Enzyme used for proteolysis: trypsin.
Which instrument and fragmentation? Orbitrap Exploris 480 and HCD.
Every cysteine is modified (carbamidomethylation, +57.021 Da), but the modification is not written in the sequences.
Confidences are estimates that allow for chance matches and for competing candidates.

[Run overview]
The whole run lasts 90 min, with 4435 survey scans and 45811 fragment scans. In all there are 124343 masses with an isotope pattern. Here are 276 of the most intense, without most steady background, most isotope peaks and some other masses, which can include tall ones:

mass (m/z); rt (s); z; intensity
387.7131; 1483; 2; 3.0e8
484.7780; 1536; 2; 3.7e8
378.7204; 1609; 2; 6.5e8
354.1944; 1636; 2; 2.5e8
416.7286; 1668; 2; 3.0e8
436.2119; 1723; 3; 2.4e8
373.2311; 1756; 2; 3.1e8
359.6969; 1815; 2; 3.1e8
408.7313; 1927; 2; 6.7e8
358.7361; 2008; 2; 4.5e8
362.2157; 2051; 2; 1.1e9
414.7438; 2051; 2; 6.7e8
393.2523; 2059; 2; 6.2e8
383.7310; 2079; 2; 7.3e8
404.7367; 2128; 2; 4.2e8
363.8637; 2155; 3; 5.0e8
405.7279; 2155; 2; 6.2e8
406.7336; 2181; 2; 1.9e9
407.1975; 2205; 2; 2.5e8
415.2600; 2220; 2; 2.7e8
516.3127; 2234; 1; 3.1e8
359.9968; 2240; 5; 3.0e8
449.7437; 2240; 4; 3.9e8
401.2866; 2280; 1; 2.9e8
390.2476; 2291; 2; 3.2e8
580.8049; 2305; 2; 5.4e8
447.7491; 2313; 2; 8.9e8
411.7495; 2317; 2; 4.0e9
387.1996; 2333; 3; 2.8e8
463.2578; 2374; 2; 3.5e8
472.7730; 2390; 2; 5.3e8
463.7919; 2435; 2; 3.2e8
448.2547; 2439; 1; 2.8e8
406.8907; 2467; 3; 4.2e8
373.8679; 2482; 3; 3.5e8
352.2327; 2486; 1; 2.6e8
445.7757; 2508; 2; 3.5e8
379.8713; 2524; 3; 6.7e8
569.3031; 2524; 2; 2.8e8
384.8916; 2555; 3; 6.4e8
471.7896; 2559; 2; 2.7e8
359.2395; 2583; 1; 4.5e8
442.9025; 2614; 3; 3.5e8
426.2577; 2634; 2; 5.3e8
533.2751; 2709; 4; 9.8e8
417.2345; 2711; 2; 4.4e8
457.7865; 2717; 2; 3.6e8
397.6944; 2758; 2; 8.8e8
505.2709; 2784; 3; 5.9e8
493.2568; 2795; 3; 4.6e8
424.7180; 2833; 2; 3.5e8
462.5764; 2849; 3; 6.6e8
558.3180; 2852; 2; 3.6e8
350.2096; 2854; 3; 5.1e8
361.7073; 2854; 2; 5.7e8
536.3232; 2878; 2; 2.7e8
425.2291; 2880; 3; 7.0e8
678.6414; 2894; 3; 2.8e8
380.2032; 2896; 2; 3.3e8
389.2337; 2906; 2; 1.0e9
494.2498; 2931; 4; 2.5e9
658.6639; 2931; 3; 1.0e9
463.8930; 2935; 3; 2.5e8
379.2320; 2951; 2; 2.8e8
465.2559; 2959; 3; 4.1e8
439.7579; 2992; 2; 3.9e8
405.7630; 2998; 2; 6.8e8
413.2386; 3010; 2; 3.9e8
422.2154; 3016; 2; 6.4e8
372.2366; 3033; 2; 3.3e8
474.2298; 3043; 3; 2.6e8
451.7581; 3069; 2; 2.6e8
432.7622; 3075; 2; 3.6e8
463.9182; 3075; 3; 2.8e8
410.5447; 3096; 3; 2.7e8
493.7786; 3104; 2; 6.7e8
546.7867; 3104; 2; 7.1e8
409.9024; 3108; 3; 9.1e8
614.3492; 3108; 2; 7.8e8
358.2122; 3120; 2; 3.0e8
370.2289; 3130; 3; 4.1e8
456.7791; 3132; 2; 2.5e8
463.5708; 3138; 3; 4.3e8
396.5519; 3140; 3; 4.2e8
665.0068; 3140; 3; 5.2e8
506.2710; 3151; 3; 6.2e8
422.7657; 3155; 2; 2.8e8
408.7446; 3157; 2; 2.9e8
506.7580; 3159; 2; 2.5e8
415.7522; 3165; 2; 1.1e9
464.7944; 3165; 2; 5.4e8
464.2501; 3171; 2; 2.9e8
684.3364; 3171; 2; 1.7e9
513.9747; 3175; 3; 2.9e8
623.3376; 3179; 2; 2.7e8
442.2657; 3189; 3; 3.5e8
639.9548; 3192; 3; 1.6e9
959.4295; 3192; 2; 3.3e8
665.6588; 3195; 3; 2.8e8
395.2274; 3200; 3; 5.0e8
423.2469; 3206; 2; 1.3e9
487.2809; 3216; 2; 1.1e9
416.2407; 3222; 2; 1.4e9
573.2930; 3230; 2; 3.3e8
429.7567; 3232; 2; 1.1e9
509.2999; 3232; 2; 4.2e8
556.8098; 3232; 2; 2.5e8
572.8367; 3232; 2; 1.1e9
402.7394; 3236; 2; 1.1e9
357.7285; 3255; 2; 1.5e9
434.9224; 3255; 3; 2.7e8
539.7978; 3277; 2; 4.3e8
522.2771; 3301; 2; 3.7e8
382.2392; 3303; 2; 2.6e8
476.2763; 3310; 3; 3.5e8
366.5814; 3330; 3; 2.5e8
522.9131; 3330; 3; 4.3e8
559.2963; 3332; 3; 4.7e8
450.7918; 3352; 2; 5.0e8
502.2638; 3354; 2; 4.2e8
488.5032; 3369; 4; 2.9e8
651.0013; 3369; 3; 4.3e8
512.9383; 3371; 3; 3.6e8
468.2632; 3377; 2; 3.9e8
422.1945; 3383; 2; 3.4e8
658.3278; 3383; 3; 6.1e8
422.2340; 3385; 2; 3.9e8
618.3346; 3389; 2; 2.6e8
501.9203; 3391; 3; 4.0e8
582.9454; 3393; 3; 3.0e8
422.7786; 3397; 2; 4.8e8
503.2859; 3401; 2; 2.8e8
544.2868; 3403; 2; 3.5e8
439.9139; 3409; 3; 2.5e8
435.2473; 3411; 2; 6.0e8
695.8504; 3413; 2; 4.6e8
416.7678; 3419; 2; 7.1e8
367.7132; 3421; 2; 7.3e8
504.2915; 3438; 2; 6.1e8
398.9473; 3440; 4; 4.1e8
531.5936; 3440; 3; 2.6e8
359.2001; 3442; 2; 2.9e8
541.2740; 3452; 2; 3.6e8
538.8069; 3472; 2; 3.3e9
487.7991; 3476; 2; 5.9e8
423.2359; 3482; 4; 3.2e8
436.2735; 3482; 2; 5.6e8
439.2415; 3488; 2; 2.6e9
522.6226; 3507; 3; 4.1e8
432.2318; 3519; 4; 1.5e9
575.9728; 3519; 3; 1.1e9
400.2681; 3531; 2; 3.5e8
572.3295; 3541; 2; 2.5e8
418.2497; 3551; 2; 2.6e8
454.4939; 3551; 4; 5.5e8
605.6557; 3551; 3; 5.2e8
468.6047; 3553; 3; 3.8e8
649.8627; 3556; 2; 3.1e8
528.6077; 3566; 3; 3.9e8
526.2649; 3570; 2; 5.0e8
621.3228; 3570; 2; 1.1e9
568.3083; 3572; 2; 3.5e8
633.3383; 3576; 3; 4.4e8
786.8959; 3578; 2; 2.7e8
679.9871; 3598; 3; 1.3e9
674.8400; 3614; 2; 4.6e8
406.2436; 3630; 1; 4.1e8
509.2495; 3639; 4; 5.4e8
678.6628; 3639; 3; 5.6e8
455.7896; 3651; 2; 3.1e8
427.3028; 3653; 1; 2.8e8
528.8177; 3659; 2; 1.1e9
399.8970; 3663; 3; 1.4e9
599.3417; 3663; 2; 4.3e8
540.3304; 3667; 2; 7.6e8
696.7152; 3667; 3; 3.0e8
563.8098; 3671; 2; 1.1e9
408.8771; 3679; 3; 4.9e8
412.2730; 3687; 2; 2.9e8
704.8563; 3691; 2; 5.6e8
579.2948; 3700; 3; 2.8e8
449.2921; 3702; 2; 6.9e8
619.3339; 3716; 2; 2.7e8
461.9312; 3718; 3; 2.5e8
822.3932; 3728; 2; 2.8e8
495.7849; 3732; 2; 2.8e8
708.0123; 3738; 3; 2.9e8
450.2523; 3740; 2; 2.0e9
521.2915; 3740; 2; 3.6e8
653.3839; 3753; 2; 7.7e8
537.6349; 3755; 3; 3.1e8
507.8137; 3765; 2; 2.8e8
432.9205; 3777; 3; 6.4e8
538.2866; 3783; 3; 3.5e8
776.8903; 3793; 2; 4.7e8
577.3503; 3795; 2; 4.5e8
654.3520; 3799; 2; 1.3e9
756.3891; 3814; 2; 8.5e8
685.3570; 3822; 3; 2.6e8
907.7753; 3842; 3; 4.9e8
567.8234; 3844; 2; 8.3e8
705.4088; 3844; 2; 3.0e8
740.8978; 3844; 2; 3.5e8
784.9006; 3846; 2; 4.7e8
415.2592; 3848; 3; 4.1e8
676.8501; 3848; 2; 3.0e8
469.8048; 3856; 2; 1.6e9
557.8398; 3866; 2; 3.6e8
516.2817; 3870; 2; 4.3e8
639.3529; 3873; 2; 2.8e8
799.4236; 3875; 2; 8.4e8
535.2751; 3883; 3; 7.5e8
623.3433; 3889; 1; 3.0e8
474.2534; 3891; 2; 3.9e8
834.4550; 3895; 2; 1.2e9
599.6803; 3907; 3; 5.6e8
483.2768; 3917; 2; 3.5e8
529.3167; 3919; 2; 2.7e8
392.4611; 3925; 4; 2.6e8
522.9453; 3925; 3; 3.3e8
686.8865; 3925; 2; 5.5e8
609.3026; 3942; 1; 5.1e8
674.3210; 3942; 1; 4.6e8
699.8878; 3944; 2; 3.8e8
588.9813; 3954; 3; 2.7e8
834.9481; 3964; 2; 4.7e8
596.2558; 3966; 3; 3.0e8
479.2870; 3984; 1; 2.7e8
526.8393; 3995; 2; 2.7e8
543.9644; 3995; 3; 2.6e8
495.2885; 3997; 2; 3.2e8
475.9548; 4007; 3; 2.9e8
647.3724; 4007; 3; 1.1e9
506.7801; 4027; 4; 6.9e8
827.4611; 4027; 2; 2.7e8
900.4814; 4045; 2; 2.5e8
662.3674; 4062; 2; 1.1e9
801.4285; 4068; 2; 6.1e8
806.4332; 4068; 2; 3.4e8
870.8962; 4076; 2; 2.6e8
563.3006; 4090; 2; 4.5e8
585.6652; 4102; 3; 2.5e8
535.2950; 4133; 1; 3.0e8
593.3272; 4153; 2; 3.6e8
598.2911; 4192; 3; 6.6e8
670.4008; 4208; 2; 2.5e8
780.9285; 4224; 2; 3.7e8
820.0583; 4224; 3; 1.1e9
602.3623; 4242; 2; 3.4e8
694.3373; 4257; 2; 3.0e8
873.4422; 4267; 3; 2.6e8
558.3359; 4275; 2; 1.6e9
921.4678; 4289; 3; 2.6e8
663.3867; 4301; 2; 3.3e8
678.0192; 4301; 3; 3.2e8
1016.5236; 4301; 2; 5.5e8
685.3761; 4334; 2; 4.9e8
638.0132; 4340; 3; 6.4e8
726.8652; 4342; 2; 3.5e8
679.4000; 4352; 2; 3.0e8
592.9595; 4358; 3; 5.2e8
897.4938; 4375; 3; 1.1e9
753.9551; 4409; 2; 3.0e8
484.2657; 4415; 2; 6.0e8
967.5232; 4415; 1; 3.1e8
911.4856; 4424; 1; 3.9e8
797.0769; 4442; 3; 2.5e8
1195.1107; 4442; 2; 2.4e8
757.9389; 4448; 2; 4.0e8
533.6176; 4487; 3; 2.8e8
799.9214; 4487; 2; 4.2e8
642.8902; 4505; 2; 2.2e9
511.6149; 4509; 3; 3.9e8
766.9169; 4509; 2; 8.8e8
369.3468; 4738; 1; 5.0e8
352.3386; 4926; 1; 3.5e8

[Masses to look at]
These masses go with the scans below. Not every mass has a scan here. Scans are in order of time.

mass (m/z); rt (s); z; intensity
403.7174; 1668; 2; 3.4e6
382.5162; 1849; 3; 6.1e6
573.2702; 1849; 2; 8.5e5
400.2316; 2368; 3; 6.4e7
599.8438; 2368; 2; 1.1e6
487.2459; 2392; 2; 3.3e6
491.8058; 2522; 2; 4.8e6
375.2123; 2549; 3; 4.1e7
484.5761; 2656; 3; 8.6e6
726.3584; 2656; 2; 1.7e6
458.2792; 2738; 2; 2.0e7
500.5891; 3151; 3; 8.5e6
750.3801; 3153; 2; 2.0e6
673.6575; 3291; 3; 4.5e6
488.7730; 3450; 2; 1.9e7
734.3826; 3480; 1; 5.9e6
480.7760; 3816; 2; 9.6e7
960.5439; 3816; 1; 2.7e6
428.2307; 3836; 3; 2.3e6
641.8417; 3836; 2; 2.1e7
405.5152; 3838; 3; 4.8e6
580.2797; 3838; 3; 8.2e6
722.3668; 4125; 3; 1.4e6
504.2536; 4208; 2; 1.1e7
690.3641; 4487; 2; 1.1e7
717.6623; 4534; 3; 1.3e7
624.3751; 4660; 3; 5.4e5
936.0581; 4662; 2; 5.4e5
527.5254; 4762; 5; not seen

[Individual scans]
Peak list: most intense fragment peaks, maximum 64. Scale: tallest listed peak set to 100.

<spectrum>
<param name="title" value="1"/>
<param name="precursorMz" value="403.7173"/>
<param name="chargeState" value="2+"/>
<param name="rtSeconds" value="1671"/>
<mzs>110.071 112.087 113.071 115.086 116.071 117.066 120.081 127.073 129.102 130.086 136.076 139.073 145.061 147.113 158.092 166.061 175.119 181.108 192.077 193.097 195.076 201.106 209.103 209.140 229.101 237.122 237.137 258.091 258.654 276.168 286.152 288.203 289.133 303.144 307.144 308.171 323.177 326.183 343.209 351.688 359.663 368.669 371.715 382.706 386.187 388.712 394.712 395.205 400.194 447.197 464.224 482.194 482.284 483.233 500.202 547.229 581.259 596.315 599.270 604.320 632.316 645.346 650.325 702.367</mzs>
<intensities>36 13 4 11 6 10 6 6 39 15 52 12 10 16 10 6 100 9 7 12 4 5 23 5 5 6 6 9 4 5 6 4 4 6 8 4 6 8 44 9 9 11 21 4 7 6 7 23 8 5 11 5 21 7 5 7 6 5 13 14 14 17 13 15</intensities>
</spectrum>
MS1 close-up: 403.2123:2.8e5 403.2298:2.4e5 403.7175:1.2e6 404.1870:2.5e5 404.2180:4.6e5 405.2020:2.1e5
Candidates: no reliable match

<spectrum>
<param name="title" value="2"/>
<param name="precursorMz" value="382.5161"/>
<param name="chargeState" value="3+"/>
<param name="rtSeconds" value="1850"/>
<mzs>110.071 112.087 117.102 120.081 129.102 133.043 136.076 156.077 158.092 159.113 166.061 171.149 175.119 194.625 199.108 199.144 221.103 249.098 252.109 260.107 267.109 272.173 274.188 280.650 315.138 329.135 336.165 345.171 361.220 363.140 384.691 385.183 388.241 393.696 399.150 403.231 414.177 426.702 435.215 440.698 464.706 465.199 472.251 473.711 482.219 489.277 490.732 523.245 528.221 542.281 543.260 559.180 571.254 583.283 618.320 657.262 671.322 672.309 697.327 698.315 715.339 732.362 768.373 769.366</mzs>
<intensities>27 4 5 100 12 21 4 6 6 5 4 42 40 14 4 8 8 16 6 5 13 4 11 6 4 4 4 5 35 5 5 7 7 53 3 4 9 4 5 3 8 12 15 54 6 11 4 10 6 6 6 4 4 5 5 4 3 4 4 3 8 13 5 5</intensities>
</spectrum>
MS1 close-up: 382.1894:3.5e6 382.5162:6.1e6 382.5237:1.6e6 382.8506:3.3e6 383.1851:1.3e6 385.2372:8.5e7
Candidates:
1. FEHNEQSVR	confident
Labelled peaks: 110.071 immonium H; 112.087 immonium R-NH3; 120.081 immonium F; 158.092 y1-NH3+; 175.119 y1+; 249.098 internal EH-H2O; 252.109 internal HN; 267.109 internal EH; 274.188 y2+; 329.135 b5++; 361.220 y3+; 414.177 b3+; 426.702 y7-NH3++; 435.215 y7++; 472.251 y4-NH3+; 489.277 y4+; 490.732 y8-H2O++; 528.221 b4+; 618.320 y5+; 657.262 b5+; 715.339 y6-NH3+; 732.362 y6+

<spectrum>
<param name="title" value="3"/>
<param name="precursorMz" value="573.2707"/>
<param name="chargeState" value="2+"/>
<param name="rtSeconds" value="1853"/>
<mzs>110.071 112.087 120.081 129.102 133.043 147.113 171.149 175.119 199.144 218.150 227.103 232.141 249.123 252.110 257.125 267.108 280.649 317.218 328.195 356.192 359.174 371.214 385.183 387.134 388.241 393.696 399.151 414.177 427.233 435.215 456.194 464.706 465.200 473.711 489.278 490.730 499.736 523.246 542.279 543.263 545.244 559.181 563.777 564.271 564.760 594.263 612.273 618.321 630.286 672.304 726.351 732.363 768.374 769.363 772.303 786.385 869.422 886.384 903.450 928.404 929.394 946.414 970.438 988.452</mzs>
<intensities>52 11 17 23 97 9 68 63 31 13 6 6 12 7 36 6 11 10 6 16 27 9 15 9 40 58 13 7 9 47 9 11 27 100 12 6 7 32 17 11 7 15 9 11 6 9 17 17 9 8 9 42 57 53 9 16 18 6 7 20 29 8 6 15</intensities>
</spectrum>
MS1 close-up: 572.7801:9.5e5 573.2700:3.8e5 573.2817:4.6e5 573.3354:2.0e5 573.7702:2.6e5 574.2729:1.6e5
The same neutral mass as scan 2, in a different charge state and at about the same time. The peaks in common include that scan's b3+, y1+, y4+, y5+, y6+ and y7++.
Candidates:
1. FEHNEQSVR	confident
Labelled peaks: 110.071 immonium H; 112.087 immonium R-NH3; 120.081 immonium F; 175.119 y1+; 249.123 a2+; 414.177 b3+; 435.215 y7++; 489.278 y4+; 490.730 y8-H2O++; 499.736 y8++; 564.760 precursor-NH3++; 618.321 y5+; 732.363 y6+; 869.422 y7+

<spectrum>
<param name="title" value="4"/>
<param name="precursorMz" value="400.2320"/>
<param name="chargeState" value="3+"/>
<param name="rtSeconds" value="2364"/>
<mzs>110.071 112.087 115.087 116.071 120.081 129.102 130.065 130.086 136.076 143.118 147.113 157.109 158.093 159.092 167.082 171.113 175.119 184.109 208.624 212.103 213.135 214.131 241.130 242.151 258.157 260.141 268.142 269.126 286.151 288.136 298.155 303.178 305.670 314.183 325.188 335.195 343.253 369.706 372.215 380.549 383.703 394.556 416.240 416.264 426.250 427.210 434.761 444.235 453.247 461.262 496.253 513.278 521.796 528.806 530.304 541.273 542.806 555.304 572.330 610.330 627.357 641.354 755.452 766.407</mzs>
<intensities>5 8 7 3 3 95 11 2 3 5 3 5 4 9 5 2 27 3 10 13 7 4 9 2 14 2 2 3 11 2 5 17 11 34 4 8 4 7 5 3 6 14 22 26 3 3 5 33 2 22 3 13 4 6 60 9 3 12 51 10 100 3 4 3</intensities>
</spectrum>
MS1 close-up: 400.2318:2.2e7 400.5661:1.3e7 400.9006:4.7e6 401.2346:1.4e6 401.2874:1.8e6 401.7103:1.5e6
Candidates:
1. RTWKPNLQR	confident
Labelled peaks: 112.087 immonium R-NH3; 157.109 y1-H2O+; 158.093 y1-NH3+; 159.092 immonium W; 175.119 y1+; 184.109 internal PN-CO; 212.103 internal PN; 241.130 b2-NH3+; 242.151 internal LQ; 258.157 b2+; 260.141 internal TW-CO; 286.151 y2-NH3+; 288.136 internal TW; 303.178 y2+; 305.670 y5-NH3++; 314.183 y5++; 325.188 internal PNL; 335.195 b5++; 383.703 b6-NH3++; 394.556 precursor-NH3+++; 416.240 a3+; 416.264 y3+; 427.210 b3-NH3+; 444.235 b3+; 453.247 internal PNLQ; 513.278 y4-NH3+; 521.796 y8++; 530.304 y4+; 555.304 b4-NH3+; 572.330 b4+; 610.330 y5-NH3+; 627.357 y5+; 755.452 y6+; 766.407 b6-NH3+

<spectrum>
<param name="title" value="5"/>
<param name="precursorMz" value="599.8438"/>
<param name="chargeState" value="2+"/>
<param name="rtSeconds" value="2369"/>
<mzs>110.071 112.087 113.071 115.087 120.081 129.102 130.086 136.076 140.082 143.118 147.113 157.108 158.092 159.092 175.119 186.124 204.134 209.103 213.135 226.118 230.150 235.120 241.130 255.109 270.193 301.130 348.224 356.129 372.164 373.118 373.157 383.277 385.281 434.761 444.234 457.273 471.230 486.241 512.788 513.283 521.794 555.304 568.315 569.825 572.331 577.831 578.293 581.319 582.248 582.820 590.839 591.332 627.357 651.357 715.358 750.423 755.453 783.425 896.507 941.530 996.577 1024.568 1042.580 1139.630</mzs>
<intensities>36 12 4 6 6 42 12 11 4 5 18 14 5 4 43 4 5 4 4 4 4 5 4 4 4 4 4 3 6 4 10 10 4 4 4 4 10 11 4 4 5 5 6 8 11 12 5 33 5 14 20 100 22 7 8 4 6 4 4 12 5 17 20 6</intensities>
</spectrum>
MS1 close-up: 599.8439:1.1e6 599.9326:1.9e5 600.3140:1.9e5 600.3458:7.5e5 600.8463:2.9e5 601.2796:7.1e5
The same neutral mass as scan 4, at another charge and at about the same time. The peaks in common include scan 4's b3+, b4+, y1+, y5+, y6+ and y8++.
Candidates:
1. RTWKPNLQR	confident
Labelled peaks: 112.087 immonium R-NH3; 157.108 y1-H2O+; 158.092 y1-NH3+; 159.092 immonium W; 175.119 y1+; 241.130 b2-NH3+; 444.234 b3+; 512.788 b8++; 513.283 y4-NH3+; 521.794 y8++; 555.304 b4-NH3+; 572.331 b4+; 590.839 precursor-H2O++; 591.332 precursor-NH3++; 627.357 y5+; 755.453 y6+; 783.425 b6+; 896.507 b7+; 941.530 y7+; 996.577 a8+; 1024.568 b8+; 1042.580 y8+

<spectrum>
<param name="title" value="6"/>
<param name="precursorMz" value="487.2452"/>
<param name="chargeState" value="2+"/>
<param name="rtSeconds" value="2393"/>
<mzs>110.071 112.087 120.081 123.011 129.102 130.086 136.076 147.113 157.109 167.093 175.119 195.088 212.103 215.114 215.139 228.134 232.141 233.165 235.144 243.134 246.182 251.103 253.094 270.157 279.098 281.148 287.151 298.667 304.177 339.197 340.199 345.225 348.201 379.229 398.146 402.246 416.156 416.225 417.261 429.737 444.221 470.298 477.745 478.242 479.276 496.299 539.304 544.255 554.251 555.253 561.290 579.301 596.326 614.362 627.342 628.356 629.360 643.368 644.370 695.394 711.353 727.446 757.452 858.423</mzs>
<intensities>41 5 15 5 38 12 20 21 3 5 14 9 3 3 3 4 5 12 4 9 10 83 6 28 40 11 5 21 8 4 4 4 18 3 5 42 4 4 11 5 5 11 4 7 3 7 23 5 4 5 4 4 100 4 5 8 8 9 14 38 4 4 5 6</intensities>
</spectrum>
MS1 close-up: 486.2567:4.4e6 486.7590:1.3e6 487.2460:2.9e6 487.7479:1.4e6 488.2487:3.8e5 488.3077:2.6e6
Candidates:
1. DYVGHGIGR	confident
Labelled peaks: 110.071 immonium H; 112.087 immonium R-NH3; 136.076 immonium Y; 157.109 y1-H2O+; 167.093 internal GH-CO; 175.119 y1+; 195.088 internal GH; 215.114 y2-NH3+; 228.134 internal GIG; 232.141 y2+; 251.103 a2+; 270.157 y5++; 279.098 b2+; 298.667 y6++; 345.225 y3+; 348.201 y7++; 402.246 y4+; 429.737 y8++; 478.242 precursor-H2O++; 539.304 y5+; 579.301 y6-NH3+; 596.326 y6+; 695.394 y7+

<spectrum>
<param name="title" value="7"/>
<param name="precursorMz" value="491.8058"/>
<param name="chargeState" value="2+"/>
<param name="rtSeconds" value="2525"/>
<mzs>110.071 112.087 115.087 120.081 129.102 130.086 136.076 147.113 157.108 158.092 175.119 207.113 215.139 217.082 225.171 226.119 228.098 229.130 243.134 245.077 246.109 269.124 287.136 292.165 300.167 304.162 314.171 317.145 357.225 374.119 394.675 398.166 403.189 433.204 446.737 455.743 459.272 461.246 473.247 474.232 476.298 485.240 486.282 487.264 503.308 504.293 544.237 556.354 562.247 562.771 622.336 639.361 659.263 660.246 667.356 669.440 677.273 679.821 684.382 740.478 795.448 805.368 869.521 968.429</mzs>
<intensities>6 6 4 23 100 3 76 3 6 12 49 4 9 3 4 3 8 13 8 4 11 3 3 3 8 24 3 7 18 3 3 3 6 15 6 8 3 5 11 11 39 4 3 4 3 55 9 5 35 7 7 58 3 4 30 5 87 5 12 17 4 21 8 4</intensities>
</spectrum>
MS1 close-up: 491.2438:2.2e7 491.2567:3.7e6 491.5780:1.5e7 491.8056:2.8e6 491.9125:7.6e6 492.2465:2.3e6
Candidates:
1. IEAIVRPGK	probable
Labelled peaks: 112.087 immonium R-NH3; 129.102 y1-H2O+; 130.086 y1-NH3+; 147.113 y1+; 215.139 a2+; 243.134 b2+; 314.171 b3+; 556.354 y5+; 669.440 y6+; 740.478 y7+; 869.521 y8+
Another precursor seems to contribute: RLSFYKDEEER (3+, m/z 491.24): 175.119 y1+; 304.162 y2+; 357.225 b3+; 433.204 y3+; 504.293 b4+; 562.247 y4+; 667.356 b5+; 677.273 y5+; 795.448 b6+; 805.368 y6+; 968.429 y7+

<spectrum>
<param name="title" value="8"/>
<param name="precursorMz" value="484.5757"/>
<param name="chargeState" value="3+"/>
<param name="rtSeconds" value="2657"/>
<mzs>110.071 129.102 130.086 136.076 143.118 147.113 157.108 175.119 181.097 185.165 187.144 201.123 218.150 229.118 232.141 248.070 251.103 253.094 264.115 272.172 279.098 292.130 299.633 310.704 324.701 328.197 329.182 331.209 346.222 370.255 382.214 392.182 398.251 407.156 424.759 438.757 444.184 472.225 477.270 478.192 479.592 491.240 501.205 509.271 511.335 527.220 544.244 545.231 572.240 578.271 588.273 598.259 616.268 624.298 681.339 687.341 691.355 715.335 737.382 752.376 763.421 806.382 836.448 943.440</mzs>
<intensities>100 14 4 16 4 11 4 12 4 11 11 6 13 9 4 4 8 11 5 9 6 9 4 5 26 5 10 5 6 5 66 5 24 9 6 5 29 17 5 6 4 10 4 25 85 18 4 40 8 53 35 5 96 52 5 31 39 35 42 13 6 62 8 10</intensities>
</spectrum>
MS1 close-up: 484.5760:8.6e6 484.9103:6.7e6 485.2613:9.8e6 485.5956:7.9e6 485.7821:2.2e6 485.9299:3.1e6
Candidates:
1. RDGDTAVIDYQAK	confident
Labelled peaks: 129.102 y1-H2O+; 130.086 y1-NH3+; 136.076 immonium Y; 147.113 y1+; 201.123 y2-NH3+; 218.150 y2+; 264.115 b5-H2O++; 299.633 b6-H2O++; 328.197 y3-H2O+; 329.182 y3-NH3+; 392.182 internal IDY; 407.156 internal DYQ; 444.184 b4+; 472.225 b9++; 478.192 internal DYQA; 509.271 y4+; 527.220 b5-H2O+; 545.231 b5+; 588.273 a6+; 598.259 b6-H2O+; 616.268 b6+; 624.298 y5+; 687.341 a7+; 715.335 b7+; 737.382 y6+; 836.448 y7+; 943.440 b9+
Another precursor seems to contribute: RVAAIHDISCVGR (3+, m/z 485.26): 175.119 y1+; 232.141 y2+; 331.209 y3+; 398.251 b4+; 491.240 y4+; 511.335 b5+; 578.271 y5+; 691.355 y6+; 763.421 b7+; 806.382 y7+

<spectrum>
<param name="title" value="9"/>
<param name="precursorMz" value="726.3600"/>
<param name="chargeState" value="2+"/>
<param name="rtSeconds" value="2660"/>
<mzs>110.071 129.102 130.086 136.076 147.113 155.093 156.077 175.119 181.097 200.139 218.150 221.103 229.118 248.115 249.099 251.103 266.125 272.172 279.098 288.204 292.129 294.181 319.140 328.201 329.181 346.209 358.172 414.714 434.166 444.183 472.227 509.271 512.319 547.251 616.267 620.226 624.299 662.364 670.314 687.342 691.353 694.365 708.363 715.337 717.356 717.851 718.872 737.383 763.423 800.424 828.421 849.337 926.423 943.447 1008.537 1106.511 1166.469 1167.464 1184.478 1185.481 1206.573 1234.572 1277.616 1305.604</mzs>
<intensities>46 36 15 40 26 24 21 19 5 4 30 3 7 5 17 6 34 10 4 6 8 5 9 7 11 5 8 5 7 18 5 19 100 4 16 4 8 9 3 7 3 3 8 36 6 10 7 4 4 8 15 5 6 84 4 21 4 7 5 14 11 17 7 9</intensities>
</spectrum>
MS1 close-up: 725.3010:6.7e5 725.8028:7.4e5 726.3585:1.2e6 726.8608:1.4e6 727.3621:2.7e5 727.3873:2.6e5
Same neutral mass as scan 8, at another charge and at about the same time. The peaks in common include that scan's b7+, b9+, b9++, y1+, y2+, y4+, y5+ and y6+.
Candidates:
1. RDGDTAVIDYQAK	confident
Labelled peaks: 129.102 y1-H2O+; 130.086 y1-NH3+; 136.076 immonium Y; 147.113 y1+; 200.139 y2-H2O+; 218.150 y2+; 229.118 internal ID; 251.103 internal DY-CO; 279.098 internal DY; 292.129 internal YQ; 329.181 y3-NH3+; 346.209 y3+; 358.172 b7++; 414.714 b8++; 444.183 b4+; 472.227 b9++; 509.271 y4+; 616.267 b6+; 624.299 y5+; 687.342 a7+; 715.337 b7+; 717.356 precursor-H2O++; 717.851 precursor-NH3++; 737.383 y6+; 800.424 a8+; 828.421 b8+; 926.423 b9-NH3+; 943.447 b9+; 1008.537 y9+; 1106.511 b10+; 1206.573 a11+; 1234.572 b11+; 1277.616 a12+; 1305.604 b12+

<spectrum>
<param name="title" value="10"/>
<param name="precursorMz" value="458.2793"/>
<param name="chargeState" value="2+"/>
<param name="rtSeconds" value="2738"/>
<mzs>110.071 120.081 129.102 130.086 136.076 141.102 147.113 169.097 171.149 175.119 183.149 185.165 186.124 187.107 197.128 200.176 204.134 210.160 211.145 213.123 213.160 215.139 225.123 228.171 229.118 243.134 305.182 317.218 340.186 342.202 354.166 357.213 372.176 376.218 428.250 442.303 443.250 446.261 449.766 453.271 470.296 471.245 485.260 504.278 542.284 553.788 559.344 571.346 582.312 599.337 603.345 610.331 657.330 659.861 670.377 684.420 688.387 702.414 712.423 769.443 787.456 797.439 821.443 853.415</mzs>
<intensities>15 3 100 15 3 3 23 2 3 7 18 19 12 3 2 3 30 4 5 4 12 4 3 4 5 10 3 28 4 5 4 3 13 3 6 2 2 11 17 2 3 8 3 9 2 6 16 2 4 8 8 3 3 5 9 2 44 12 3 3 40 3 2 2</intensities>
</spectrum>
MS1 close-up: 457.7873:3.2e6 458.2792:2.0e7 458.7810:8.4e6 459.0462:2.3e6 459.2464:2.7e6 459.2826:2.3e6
Candidates:
1. KVELELGK	confident
Labelled peaks: 129.102 y1-H2O+; 130.086 y1-NH3+; 147.113 y1+; 186.124 y2-H2O+; 187.107 y2-NH3+; 200.176 a2+; 204.134 y2+; 210.160 b2-H2O+; 211.145 b2-NH3+; 215.139 internal EL-CO; 225.123 internal EL-H2O; 228.171 b2+; 229.118 internal VE; 243.134 internal EL; 317.218 y3+; 340.186 b3-NH3+; 342.202 internal VEL; 354.166 internal ELE-H2O; 357.213 b3+; 372.176 internal ELE; 376.218 b7-H2O++; 428.250 y4-H2O+; 442.303 a4+; 446.261 y4+; 449.766 precursor-NH3++; 453.271 b4-NH3+; 470.296 b4+; 471.245 internal VELE; 485.260 internal ELEL; 559.344 y5+; 571.346 a5+; 582.312 b5-NH3+; 599.337 b5+; 670.377 y6-H2O+; 688.387 y6+; 712.423 b6+; 769.443 b7+; 787.456 y7+
Another precursor seems to contribute: VIVVGAAASK (2+, m/z 457.79): 213.160 b2+; 305.182 y3+; 504.278 y6+; 603.345 y7+; 702.414 y8+

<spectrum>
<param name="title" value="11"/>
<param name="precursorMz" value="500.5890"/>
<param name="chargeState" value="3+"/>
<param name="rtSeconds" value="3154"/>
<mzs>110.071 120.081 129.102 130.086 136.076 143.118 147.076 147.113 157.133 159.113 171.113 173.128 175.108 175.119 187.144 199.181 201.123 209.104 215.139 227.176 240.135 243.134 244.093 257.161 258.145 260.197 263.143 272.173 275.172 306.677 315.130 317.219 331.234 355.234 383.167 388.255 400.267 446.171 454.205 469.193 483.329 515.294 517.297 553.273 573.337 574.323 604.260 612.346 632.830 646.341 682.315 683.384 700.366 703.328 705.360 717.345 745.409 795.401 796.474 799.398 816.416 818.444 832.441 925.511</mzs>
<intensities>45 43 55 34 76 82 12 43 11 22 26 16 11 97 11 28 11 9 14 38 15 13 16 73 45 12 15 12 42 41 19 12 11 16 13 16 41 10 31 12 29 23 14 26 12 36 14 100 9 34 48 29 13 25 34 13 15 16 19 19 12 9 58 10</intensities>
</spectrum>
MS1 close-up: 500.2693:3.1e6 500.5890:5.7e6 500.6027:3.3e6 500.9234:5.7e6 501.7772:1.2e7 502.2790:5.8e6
Candidates:
1. SSAHAVELMNEAIK	confident
Labelled peaks: 110.071 immonium H; 129.102 y1-H2O+; 130.086 y1-NH3+; 147.076 a2+; 147.113 y1+; 260.197 y2+; 315.130 internal NEA; 331.234 y3+; 383.167 b4+; 446.171 internal MNEA; 454.205 b5+; 553.273 b6+; 574.323 y5+; 682.315 b7+; 705.360 y6+; 795.401 b8+; 818.444 y7+

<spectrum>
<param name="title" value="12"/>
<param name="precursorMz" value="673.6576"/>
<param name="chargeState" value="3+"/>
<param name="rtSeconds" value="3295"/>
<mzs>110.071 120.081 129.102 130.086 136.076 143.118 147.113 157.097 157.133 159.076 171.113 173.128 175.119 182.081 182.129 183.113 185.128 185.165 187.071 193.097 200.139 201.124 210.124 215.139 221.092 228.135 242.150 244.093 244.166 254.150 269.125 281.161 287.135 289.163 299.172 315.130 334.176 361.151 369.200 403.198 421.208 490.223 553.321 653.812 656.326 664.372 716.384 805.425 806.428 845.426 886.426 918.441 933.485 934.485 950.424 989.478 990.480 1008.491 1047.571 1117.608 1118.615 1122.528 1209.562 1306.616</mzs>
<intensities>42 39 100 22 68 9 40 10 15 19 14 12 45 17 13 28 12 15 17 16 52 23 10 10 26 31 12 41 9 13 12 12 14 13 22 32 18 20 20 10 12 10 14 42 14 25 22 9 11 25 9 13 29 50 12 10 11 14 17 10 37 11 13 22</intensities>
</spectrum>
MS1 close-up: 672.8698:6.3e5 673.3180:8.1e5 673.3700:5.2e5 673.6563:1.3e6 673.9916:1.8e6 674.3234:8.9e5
Candidates:
1. ADGAIVGEPSNYEYAIGHR	confident
Labelled peaks: 110.071 immonium H; 136.076 immonium Y; 159.076 a2+; 175.119 y1+; 187.071 b2+; 242.150 internal GAI; 244.093 b3+; 287.135 a4+; 315.130 b4+; 369.200 y3+; 553.321 y5+; 653.812 y11++; 716.384 y6+; 845.426 y7+; 990.480 y8-H2O+; 1008.491 y8+; 1122.528 y9+; 1209.562 y10+; 1306.616 y11+

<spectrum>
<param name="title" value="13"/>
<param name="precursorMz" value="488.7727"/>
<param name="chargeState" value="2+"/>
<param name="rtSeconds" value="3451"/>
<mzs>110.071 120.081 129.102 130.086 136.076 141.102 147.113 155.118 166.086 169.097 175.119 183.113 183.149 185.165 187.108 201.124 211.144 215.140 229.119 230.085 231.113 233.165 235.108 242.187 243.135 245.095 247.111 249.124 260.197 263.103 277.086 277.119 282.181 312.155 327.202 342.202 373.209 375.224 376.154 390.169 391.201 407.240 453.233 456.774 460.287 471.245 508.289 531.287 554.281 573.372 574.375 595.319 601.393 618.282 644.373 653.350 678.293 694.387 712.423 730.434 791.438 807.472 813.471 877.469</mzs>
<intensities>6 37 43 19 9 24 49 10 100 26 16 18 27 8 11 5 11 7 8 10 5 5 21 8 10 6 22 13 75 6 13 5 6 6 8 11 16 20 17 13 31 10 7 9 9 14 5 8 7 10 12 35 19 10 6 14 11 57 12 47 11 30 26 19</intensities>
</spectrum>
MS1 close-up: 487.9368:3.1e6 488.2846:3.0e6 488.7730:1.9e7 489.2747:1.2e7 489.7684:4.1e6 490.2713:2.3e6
Candidates:
1. VM[+15.9949]ELLDLK	confident
Labelled peaks: 129.102 y1-H2O+; 130.086 y1-NH3+; 147.113 y1+; 183.113 b2-CH4SO+; 242.187 y2-H2O+; 247.111 b2+; 260.197 y2+; 312.155 b3-CH4SO+; 342.202 internal LLD; 375.224 y3+; 376.154 b3+; 390.169 internal M[+15.9949]EL; 456.774 precursor-CH4SO++; 471.245 internal ELLD; 601.393 y5+; 653.350 b6-CH4SO+; 712.423 y6-H2O+; 730.434 y6+; 813.471 y7-CH4SO+; 877.469 y7+

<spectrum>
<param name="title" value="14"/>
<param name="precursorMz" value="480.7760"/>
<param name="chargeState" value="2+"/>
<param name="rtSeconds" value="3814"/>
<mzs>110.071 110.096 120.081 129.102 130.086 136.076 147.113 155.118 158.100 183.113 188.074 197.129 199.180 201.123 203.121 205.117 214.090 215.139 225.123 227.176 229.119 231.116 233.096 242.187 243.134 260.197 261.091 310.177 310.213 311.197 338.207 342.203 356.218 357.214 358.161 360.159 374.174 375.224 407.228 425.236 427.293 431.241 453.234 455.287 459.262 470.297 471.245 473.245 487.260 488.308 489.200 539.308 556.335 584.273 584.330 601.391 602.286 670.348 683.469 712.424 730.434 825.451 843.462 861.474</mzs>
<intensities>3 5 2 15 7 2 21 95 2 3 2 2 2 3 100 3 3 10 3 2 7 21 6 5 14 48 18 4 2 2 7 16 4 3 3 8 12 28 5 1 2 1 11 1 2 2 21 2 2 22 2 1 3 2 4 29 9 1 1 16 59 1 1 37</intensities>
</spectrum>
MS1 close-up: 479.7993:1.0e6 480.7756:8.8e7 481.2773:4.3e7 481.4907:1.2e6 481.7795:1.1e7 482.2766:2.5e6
Relative to scan 13, the neutral mass is about 15.99 Da lighter. Recurring here: scan 13's y1+, y2+, y3+, y5+ and y6+. Shifted by that mass: that scan's b2+ to 231.116, b3+ to 360.159, y7+ to 861.474.
Candidates:
1. VMELLDLK	confident
Labelled peaks: 129.102 y1-H2O+; 130.086 y1-NH3+; 147.113 y1+; 199.180 internal LL-CO; 201.123 internal LD-CO; 203.121 a2+; 215.139 internal EL-CO; 225.123 internal EL-H2O; 227.176 internal LL; 229.119 internal LD; 231.116 b2+; 233.096 internal ME-CO; 242.187 y2-H2O+; 243.134 internal EL; 260.197 y2+; 261.091 internal ME; 338.207 internal ELL-H2O; 342.203 internal LLD; 356.218 internal ELL; 357.214 y3-H2O+; 360.159 b3+; 374.174 internal MEL; 375.224 y3+; 431.241 y7++; 455.287 internal LLDL; 470.297 y4-H2O+; 471.245 internal ELLD; 473.245 b4+; 487.260 internal MELL; 488.308 y4+; 601.391 y5+; 712.424 y6-H2O+; 730.434 y6+; 843.462 y7-H2O+; 861.474 y7+

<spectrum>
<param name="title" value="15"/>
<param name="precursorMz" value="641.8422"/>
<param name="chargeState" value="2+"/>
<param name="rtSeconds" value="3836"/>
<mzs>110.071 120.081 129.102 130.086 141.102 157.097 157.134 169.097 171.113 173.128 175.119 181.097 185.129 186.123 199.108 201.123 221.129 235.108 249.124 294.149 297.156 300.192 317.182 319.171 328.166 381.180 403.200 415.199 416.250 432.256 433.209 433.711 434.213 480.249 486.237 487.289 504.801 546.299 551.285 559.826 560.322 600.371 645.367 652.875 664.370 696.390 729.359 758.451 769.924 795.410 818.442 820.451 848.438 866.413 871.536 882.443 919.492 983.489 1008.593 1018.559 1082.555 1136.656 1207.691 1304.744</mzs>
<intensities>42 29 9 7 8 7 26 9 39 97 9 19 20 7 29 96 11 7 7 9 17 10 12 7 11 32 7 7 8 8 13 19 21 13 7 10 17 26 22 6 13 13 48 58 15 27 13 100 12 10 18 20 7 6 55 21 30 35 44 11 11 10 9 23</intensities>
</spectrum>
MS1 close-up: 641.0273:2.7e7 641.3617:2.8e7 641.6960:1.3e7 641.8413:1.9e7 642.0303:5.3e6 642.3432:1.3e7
Candidates:
1. SLVTSMLAVSM[+15.9949]K	confident
Labelled peaks: 129.102 y1-H2O+; 130.086 y1-NH3+; 173.128 a2+; 201.123 b2+; 294.149 y2+; 300.192 b3+; 317.182 y3-CH4SO+; 381.180 y3+; 403.200 internal SMLA; 416.250 y4-CH4SO+; 433.209 y8-NH3++; 480.249 y4+; 487.289 y5-CH4SO+; 551.285 y5+; 600.371 y6-CH4SO+; 664.370 y6+; 795.410 y7+; 818.442 y8-CH4SO+; 882.443 y8+; 919.492 y9-CH4SO+; 983.489 y9+; 1018.559 y10-CH4SO+; 1082.555 y10+
Another precursor seems to contribute: IAPTFSPAQHIIVNLSGR (3+, m/z 641.03): 175.119 y1+; 185.129 b2+; 319.171 y3+; 432.256 y4+; 546.299 y5+; 645.367 y6+; 758.451 y7+; 871.536 y8+; 1008.593 y9+; 1136.656 y10+; 1207.691 y11+; 1304.744 y12+

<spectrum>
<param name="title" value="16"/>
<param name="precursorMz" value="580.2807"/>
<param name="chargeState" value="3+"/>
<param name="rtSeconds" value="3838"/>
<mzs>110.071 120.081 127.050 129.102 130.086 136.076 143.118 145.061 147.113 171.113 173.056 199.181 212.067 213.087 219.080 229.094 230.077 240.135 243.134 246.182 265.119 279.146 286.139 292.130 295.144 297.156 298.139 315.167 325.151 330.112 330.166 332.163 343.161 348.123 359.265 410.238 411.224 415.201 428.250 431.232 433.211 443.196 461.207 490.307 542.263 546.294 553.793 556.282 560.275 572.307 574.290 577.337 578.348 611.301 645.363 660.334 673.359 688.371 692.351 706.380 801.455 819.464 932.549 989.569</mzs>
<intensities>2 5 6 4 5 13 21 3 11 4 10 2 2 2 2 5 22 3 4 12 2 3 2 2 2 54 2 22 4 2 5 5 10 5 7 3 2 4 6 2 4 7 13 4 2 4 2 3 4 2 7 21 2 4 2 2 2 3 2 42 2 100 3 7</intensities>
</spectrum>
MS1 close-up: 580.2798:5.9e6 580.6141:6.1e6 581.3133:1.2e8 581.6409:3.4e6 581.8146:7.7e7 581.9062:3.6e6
Candidates:
1. GAYEPDGPFINHFFK	possible
Labelled peaks: 110.071 immonium H; 120.081 immonium F; 129.102 y1-H2O+; 130.086 y1-NH3+; 136.076 immonium Y; 147.113 y1+; 292.130 b3+; 553.793 y9++; 611.301 y10++; 692.351 y5+

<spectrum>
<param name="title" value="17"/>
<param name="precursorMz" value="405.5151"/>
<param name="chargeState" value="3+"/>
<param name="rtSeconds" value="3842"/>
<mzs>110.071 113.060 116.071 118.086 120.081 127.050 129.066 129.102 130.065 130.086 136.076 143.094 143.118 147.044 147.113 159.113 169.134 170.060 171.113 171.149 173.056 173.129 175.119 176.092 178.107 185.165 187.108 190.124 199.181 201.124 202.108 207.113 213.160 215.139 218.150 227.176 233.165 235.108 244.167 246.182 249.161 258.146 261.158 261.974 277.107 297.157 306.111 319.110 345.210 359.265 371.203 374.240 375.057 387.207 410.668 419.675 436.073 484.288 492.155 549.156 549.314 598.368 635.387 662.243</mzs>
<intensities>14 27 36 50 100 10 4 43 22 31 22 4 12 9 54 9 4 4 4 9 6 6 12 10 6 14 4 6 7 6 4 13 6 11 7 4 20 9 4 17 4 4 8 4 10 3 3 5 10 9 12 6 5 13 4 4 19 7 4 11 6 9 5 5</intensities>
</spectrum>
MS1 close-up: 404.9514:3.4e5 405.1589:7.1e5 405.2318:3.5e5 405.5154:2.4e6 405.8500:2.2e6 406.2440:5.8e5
Candidates: unassigned

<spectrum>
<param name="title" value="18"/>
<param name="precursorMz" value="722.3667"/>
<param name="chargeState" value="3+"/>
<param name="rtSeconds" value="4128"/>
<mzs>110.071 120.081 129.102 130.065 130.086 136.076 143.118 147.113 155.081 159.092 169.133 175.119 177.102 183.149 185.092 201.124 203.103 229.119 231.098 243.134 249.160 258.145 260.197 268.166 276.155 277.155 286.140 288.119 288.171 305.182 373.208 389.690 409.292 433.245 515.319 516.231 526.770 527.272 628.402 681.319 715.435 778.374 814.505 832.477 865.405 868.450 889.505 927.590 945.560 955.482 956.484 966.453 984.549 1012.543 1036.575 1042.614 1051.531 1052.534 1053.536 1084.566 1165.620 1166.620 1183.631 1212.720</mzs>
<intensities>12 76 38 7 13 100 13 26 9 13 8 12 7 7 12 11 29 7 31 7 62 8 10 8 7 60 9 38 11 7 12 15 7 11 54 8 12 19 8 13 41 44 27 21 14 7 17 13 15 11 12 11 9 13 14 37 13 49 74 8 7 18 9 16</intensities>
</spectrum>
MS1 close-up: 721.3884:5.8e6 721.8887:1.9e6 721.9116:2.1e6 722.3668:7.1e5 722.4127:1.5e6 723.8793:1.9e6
Candidates:
1. KLEYLLEFYTSPGFSNEK	probable
Labelled peaks: 120.081 immonium F; 129.102 y1-H2O+; 130.086 y1-NH3+; 136.076 immonium Y; 147.113 y1+; 258.145 y2-H2O+; 276.155 y2+; 286.140 internal TSP; 389.690 y7++; 681.319 y6+; 778.374 y7+; 865.405 y8+; 889.505 b7+; 966.453 y9+; 1036.575 b8+

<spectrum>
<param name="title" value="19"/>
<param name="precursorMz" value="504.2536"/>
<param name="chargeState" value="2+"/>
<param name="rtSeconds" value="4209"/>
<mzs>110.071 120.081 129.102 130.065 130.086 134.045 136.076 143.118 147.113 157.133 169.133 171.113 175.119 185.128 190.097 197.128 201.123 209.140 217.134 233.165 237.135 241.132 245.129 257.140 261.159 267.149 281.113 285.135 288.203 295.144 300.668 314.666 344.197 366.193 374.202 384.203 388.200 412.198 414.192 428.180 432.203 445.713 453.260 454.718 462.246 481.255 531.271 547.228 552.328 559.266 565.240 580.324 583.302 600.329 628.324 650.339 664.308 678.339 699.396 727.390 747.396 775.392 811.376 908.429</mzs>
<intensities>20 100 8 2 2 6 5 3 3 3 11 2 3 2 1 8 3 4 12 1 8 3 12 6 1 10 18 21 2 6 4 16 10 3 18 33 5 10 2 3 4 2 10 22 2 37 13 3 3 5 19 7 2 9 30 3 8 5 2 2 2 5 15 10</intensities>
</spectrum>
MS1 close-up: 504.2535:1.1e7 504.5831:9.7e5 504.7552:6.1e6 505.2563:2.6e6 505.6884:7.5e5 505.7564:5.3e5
Candidates:
1. VPFVHFFD	confident
Labelled peaks: 110.071 immonium H; 120.081 immonium F; 134.045 y1+; 169.133 a2+; 197.128 b2+; 209.140 internal VH-CO; 217.134 internal PF-CO; 237.135 internal VH; 245.129 internal PF; 257.140 internal HF-CO; 267.149 internal FF-CO; 281.113 y2+; 285.135 internal HF; 295.144 internal FF; 344.197 b3+; 384.203 internal FVH; 428.180 y3+; 432.203 internal HFF; 445.713 y7-H2O++; 454.718 y7++; 481.255 internal PFVH; 531.271 internal FVHF; 547.228 y4-H2O+; 552.328 a5+; 565.240 y4+; 580.324 b5+; 628.324 internal PFVHF; 664.308 y5+; 699.396 a6+; 727.390 b6+; 775.392 internal PFVHFF; 811.376 y6+; 908.429 y7+

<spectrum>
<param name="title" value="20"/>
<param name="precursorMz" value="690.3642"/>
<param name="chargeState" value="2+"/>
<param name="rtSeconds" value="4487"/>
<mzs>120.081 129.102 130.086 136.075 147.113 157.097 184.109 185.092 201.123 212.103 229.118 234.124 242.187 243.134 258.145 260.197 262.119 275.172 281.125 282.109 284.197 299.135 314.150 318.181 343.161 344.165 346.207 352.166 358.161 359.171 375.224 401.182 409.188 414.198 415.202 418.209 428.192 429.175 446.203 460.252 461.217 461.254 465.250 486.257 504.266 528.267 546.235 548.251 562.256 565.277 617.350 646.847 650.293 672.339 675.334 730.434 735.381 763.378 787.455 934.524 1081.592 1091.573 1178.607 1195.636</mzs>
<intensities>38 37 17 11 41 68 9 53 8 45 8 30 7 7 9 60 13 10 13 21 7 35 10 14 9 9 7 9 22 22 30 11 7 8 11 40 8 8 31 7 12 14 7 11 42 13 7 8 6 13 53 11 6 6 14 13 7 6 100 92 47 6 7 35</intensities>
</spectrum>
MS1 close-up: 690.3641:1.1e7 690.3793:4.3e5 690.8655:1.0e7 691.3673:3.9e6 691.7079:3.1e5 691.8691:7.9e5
Candidates:
1. SPNFFGIIEDLK	confident
Labelled peaks: 120.081 immonium F; 129.102 y1-H2O+; 130.086 y1-NH3+; 147.113 y1+; 157.097 a2+; 184.109 internal PN-CO; 185.092 b2+; 201.123 internal DL-CO; 212.103 internal PN; 229.118 internal DL; 234.124 internal NF-CO; 242.187 y2-H2O+; 243.134 internal IE; 260.197 y2+; 262.119 internal NF; 281.125 b3-H2O+; 282.109 b3-NH3+; 284.197 internal GII; 299.135 b3+; 318.181 internal FGI; 352.166 internal FFG; 358.161 internal IED; 359.171 internal PNF; 375.224 y3+; 409.188 internal NFF; 418.209 a4+; 428.192 b4-H2O+; 429.175 b4-NH3+; 446.203 b4+; 465.250 internal FFGI; 486.257 y4-H2O+; 504.266 y4+; 617.350 y5+; 646.847 y11++; 650.293 b6+; 730.434 y6+; 735.381 a7+; 763.378 b7+; 787.455 y7+; 934.524 y8+; 1081.592 y9+; 1178.607 y10-NH3+; 1195.636 y10+

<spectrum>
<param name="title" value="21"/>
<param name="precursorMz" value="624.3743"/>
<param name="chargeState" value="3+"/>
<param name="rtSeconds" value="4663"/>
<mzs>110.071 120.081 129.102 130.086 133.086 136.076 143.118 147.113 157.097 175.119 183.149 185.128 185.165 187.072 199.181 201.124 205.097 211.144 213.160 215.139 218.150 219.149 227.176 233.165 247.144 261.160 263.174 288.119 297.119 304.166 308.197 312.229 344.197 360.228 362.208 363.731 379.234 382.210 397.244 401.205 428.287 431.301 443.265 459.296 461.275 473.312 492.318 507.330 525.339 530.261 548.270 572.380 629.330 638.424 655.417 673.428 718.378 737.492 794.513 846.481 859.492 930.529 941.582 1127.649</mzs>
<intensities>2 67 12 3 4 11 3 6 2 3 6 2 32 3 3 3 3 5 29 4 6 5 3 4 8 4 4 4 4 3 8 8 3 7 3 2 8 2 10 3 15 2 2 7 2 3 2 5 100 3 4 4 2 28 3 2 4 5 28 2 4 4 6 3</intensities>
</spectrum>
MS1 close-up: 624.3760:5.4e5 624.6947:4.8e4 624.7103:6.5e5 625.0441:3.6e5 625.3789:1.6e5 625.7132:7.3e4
Candidates:
1. VIVFLTADAFGVLPPIAK	confident
Labelled peaks: 120.081 immonium F; 129.102 y1-H2O+; 130.086 y1-NH3+; 147.113 y1+; 157.097 internal GV; 183.149 internal LP-CO; 185.128 internal IA; 185.165 a2+; 187.072 internal AD; 201.124 y2-NH3+; 205.097 internal FG; 211.144 internal LP; 213.160 b2+; 215.139 internal LT; 218.150 y2+; 219.149 internal VF-CO; 233.165 internal FL-CO; 247.144 internal VF; 261.160 internal FL; 263.174 y5++; 288.119 internal TAD; 304.166 internal FGV; 308.197 internal LPP; 312.229 b3+; 344.197 internal FLT-H2O; 360.228 internal IVF; 362.208 internal FLT; 379.234 internal PPIA; 401.205 internal LTAD; 428.287 y4+; 431.301 a4+; 459.296 b4+; 461.275 internal VFLT; 473.312 internal IVFL; 525.339 y5+; 572.380 b5+; 638.424 y6+; 655.417 b6-H2O+; 673.428 b6+; 737.492 y7+; 794.513 y8+; 859.492 b8+; 930.529 b9+; 941.582 y9+; 1127.649 y11+

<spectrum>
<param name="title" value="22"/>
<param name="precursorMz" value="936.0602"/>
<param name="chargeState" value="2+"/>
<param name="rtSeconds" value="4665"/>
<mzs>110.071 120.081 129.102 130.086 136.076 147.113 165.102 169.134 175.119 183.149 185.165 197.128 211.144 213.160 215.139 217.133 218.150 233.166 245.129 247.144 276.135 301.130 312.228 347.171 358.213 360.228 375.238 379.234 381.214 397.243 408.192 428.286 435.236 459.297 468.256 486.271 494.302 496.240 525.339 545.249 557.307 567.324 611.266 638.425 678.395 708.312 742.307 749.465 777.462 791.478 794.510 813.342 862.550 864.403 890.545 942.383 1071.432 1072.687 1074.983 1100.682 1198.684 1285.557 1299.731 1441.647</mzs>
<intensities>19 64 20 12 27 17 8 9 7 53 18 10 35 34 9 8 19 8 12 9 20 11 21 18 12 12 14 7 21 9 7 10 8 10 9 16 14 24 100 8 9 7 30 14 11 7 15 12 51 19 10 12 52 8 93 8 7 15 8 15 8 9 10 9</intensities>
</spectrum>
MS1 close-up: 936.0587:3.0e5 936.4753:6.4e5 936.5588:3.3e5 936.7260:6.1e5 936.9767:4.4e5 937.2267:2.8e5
The same neutral mass as scan 21, in a different charge state and at about the same time. Recurring here: that scan's b3+, b4+, y1+, y2+, y4+, y5+, y6+ and y8+.
Candidates:
1. VIVFLTADAFGVLPPIAK	confident
Labelled peaks: 120.081 immonium F; 129.102 y1-H2O+; 130.086 y1-NH3+; 147.113 y1+; 185.165 a2+; 213.160 b2+; 218.150 y2+; 276.135 internal AFG; 312.228 b3+; 360.228 internal IVF; 379.234 internal PPIA; 428.286 y4+; 459.297 b4+; 525.339 y5+; 638.425 y6+; 794.510 y8+; 1198.684 y12+; 1299.731 y13+

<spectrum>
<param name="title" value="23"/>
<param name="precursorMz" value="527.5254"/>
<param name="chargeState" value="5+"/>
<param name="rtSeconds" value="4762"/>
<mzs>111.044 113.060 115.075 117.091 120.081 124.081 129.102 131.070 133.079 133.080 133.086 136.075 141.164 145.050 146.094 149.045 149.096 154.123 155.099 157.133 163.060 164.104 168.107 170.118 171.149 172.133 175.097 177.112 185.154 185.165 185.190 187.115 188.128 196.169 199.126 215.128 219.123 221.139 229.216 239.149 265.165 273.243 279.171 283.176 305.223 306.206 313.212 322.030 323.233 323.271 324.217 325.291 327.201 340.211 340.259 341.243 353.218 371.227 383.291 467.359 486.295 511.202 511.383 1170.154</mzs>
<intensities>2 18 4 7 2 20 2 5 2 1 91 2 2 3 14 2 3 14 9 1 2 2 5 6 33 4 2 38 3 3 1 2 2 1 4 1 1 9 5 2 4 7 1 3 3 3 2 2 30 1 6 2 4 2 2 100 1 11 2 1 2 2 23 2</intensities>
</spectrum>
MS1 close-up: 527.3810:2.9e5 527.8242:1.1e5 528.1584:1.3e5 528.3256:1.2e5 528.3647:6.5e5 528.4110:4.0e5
Candidates: none found

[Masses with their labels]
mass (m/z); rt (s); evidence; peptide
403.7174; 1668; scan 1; unlabelled
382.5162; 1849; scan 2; FEHNEQSVR
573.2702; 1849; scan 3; FEHNEQSVR
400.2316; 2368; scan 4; RTWKPNLQR
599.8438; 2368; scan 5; RTWKPNLQR
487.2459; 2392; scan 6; DYVGHGIGR
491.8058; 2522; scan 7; IEAIVRPGK
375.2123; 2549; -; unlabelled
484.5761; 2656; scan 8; RDGDTAVIDYQAK
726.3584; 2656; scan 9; RDGDTAVIDYQAK
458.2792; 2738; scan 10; KVELELGK
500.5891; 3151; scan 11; SSAHAVELMNEAIK
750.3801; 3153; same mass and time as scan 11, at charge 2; SSAHAVELMNEAIK
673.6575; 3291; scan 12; ADGAIVGEPSNYEYAIGHR
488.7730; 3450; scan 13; VM[+15.9949]ELLDLK
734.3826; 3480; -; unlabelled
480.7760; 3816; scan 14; VMELLDLK
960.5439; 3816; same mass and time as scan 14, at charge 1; VMELLDLK
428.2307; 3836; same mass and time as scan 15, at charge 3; SLVTSMLAVSM[+15.9949]K
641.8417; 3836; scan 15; SLVTSMLAVSM[+15.9949]K
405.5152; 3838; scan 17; unlabelled
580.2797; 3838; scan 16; GAYEPDGPFINHFFK (uncertain)
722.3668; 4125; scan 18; KLEYLLEFYTSPGFSNEK
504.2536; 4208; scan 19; VPFVHFFD
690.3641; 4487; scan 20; SPNFFGIIEDLK
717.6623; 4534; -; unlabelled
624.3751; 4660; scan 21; VIVFLTADAFGVLPPIAK
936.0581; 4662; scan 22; VIVFLTADAFGVLPPIAK
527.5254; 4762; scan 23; unlabelled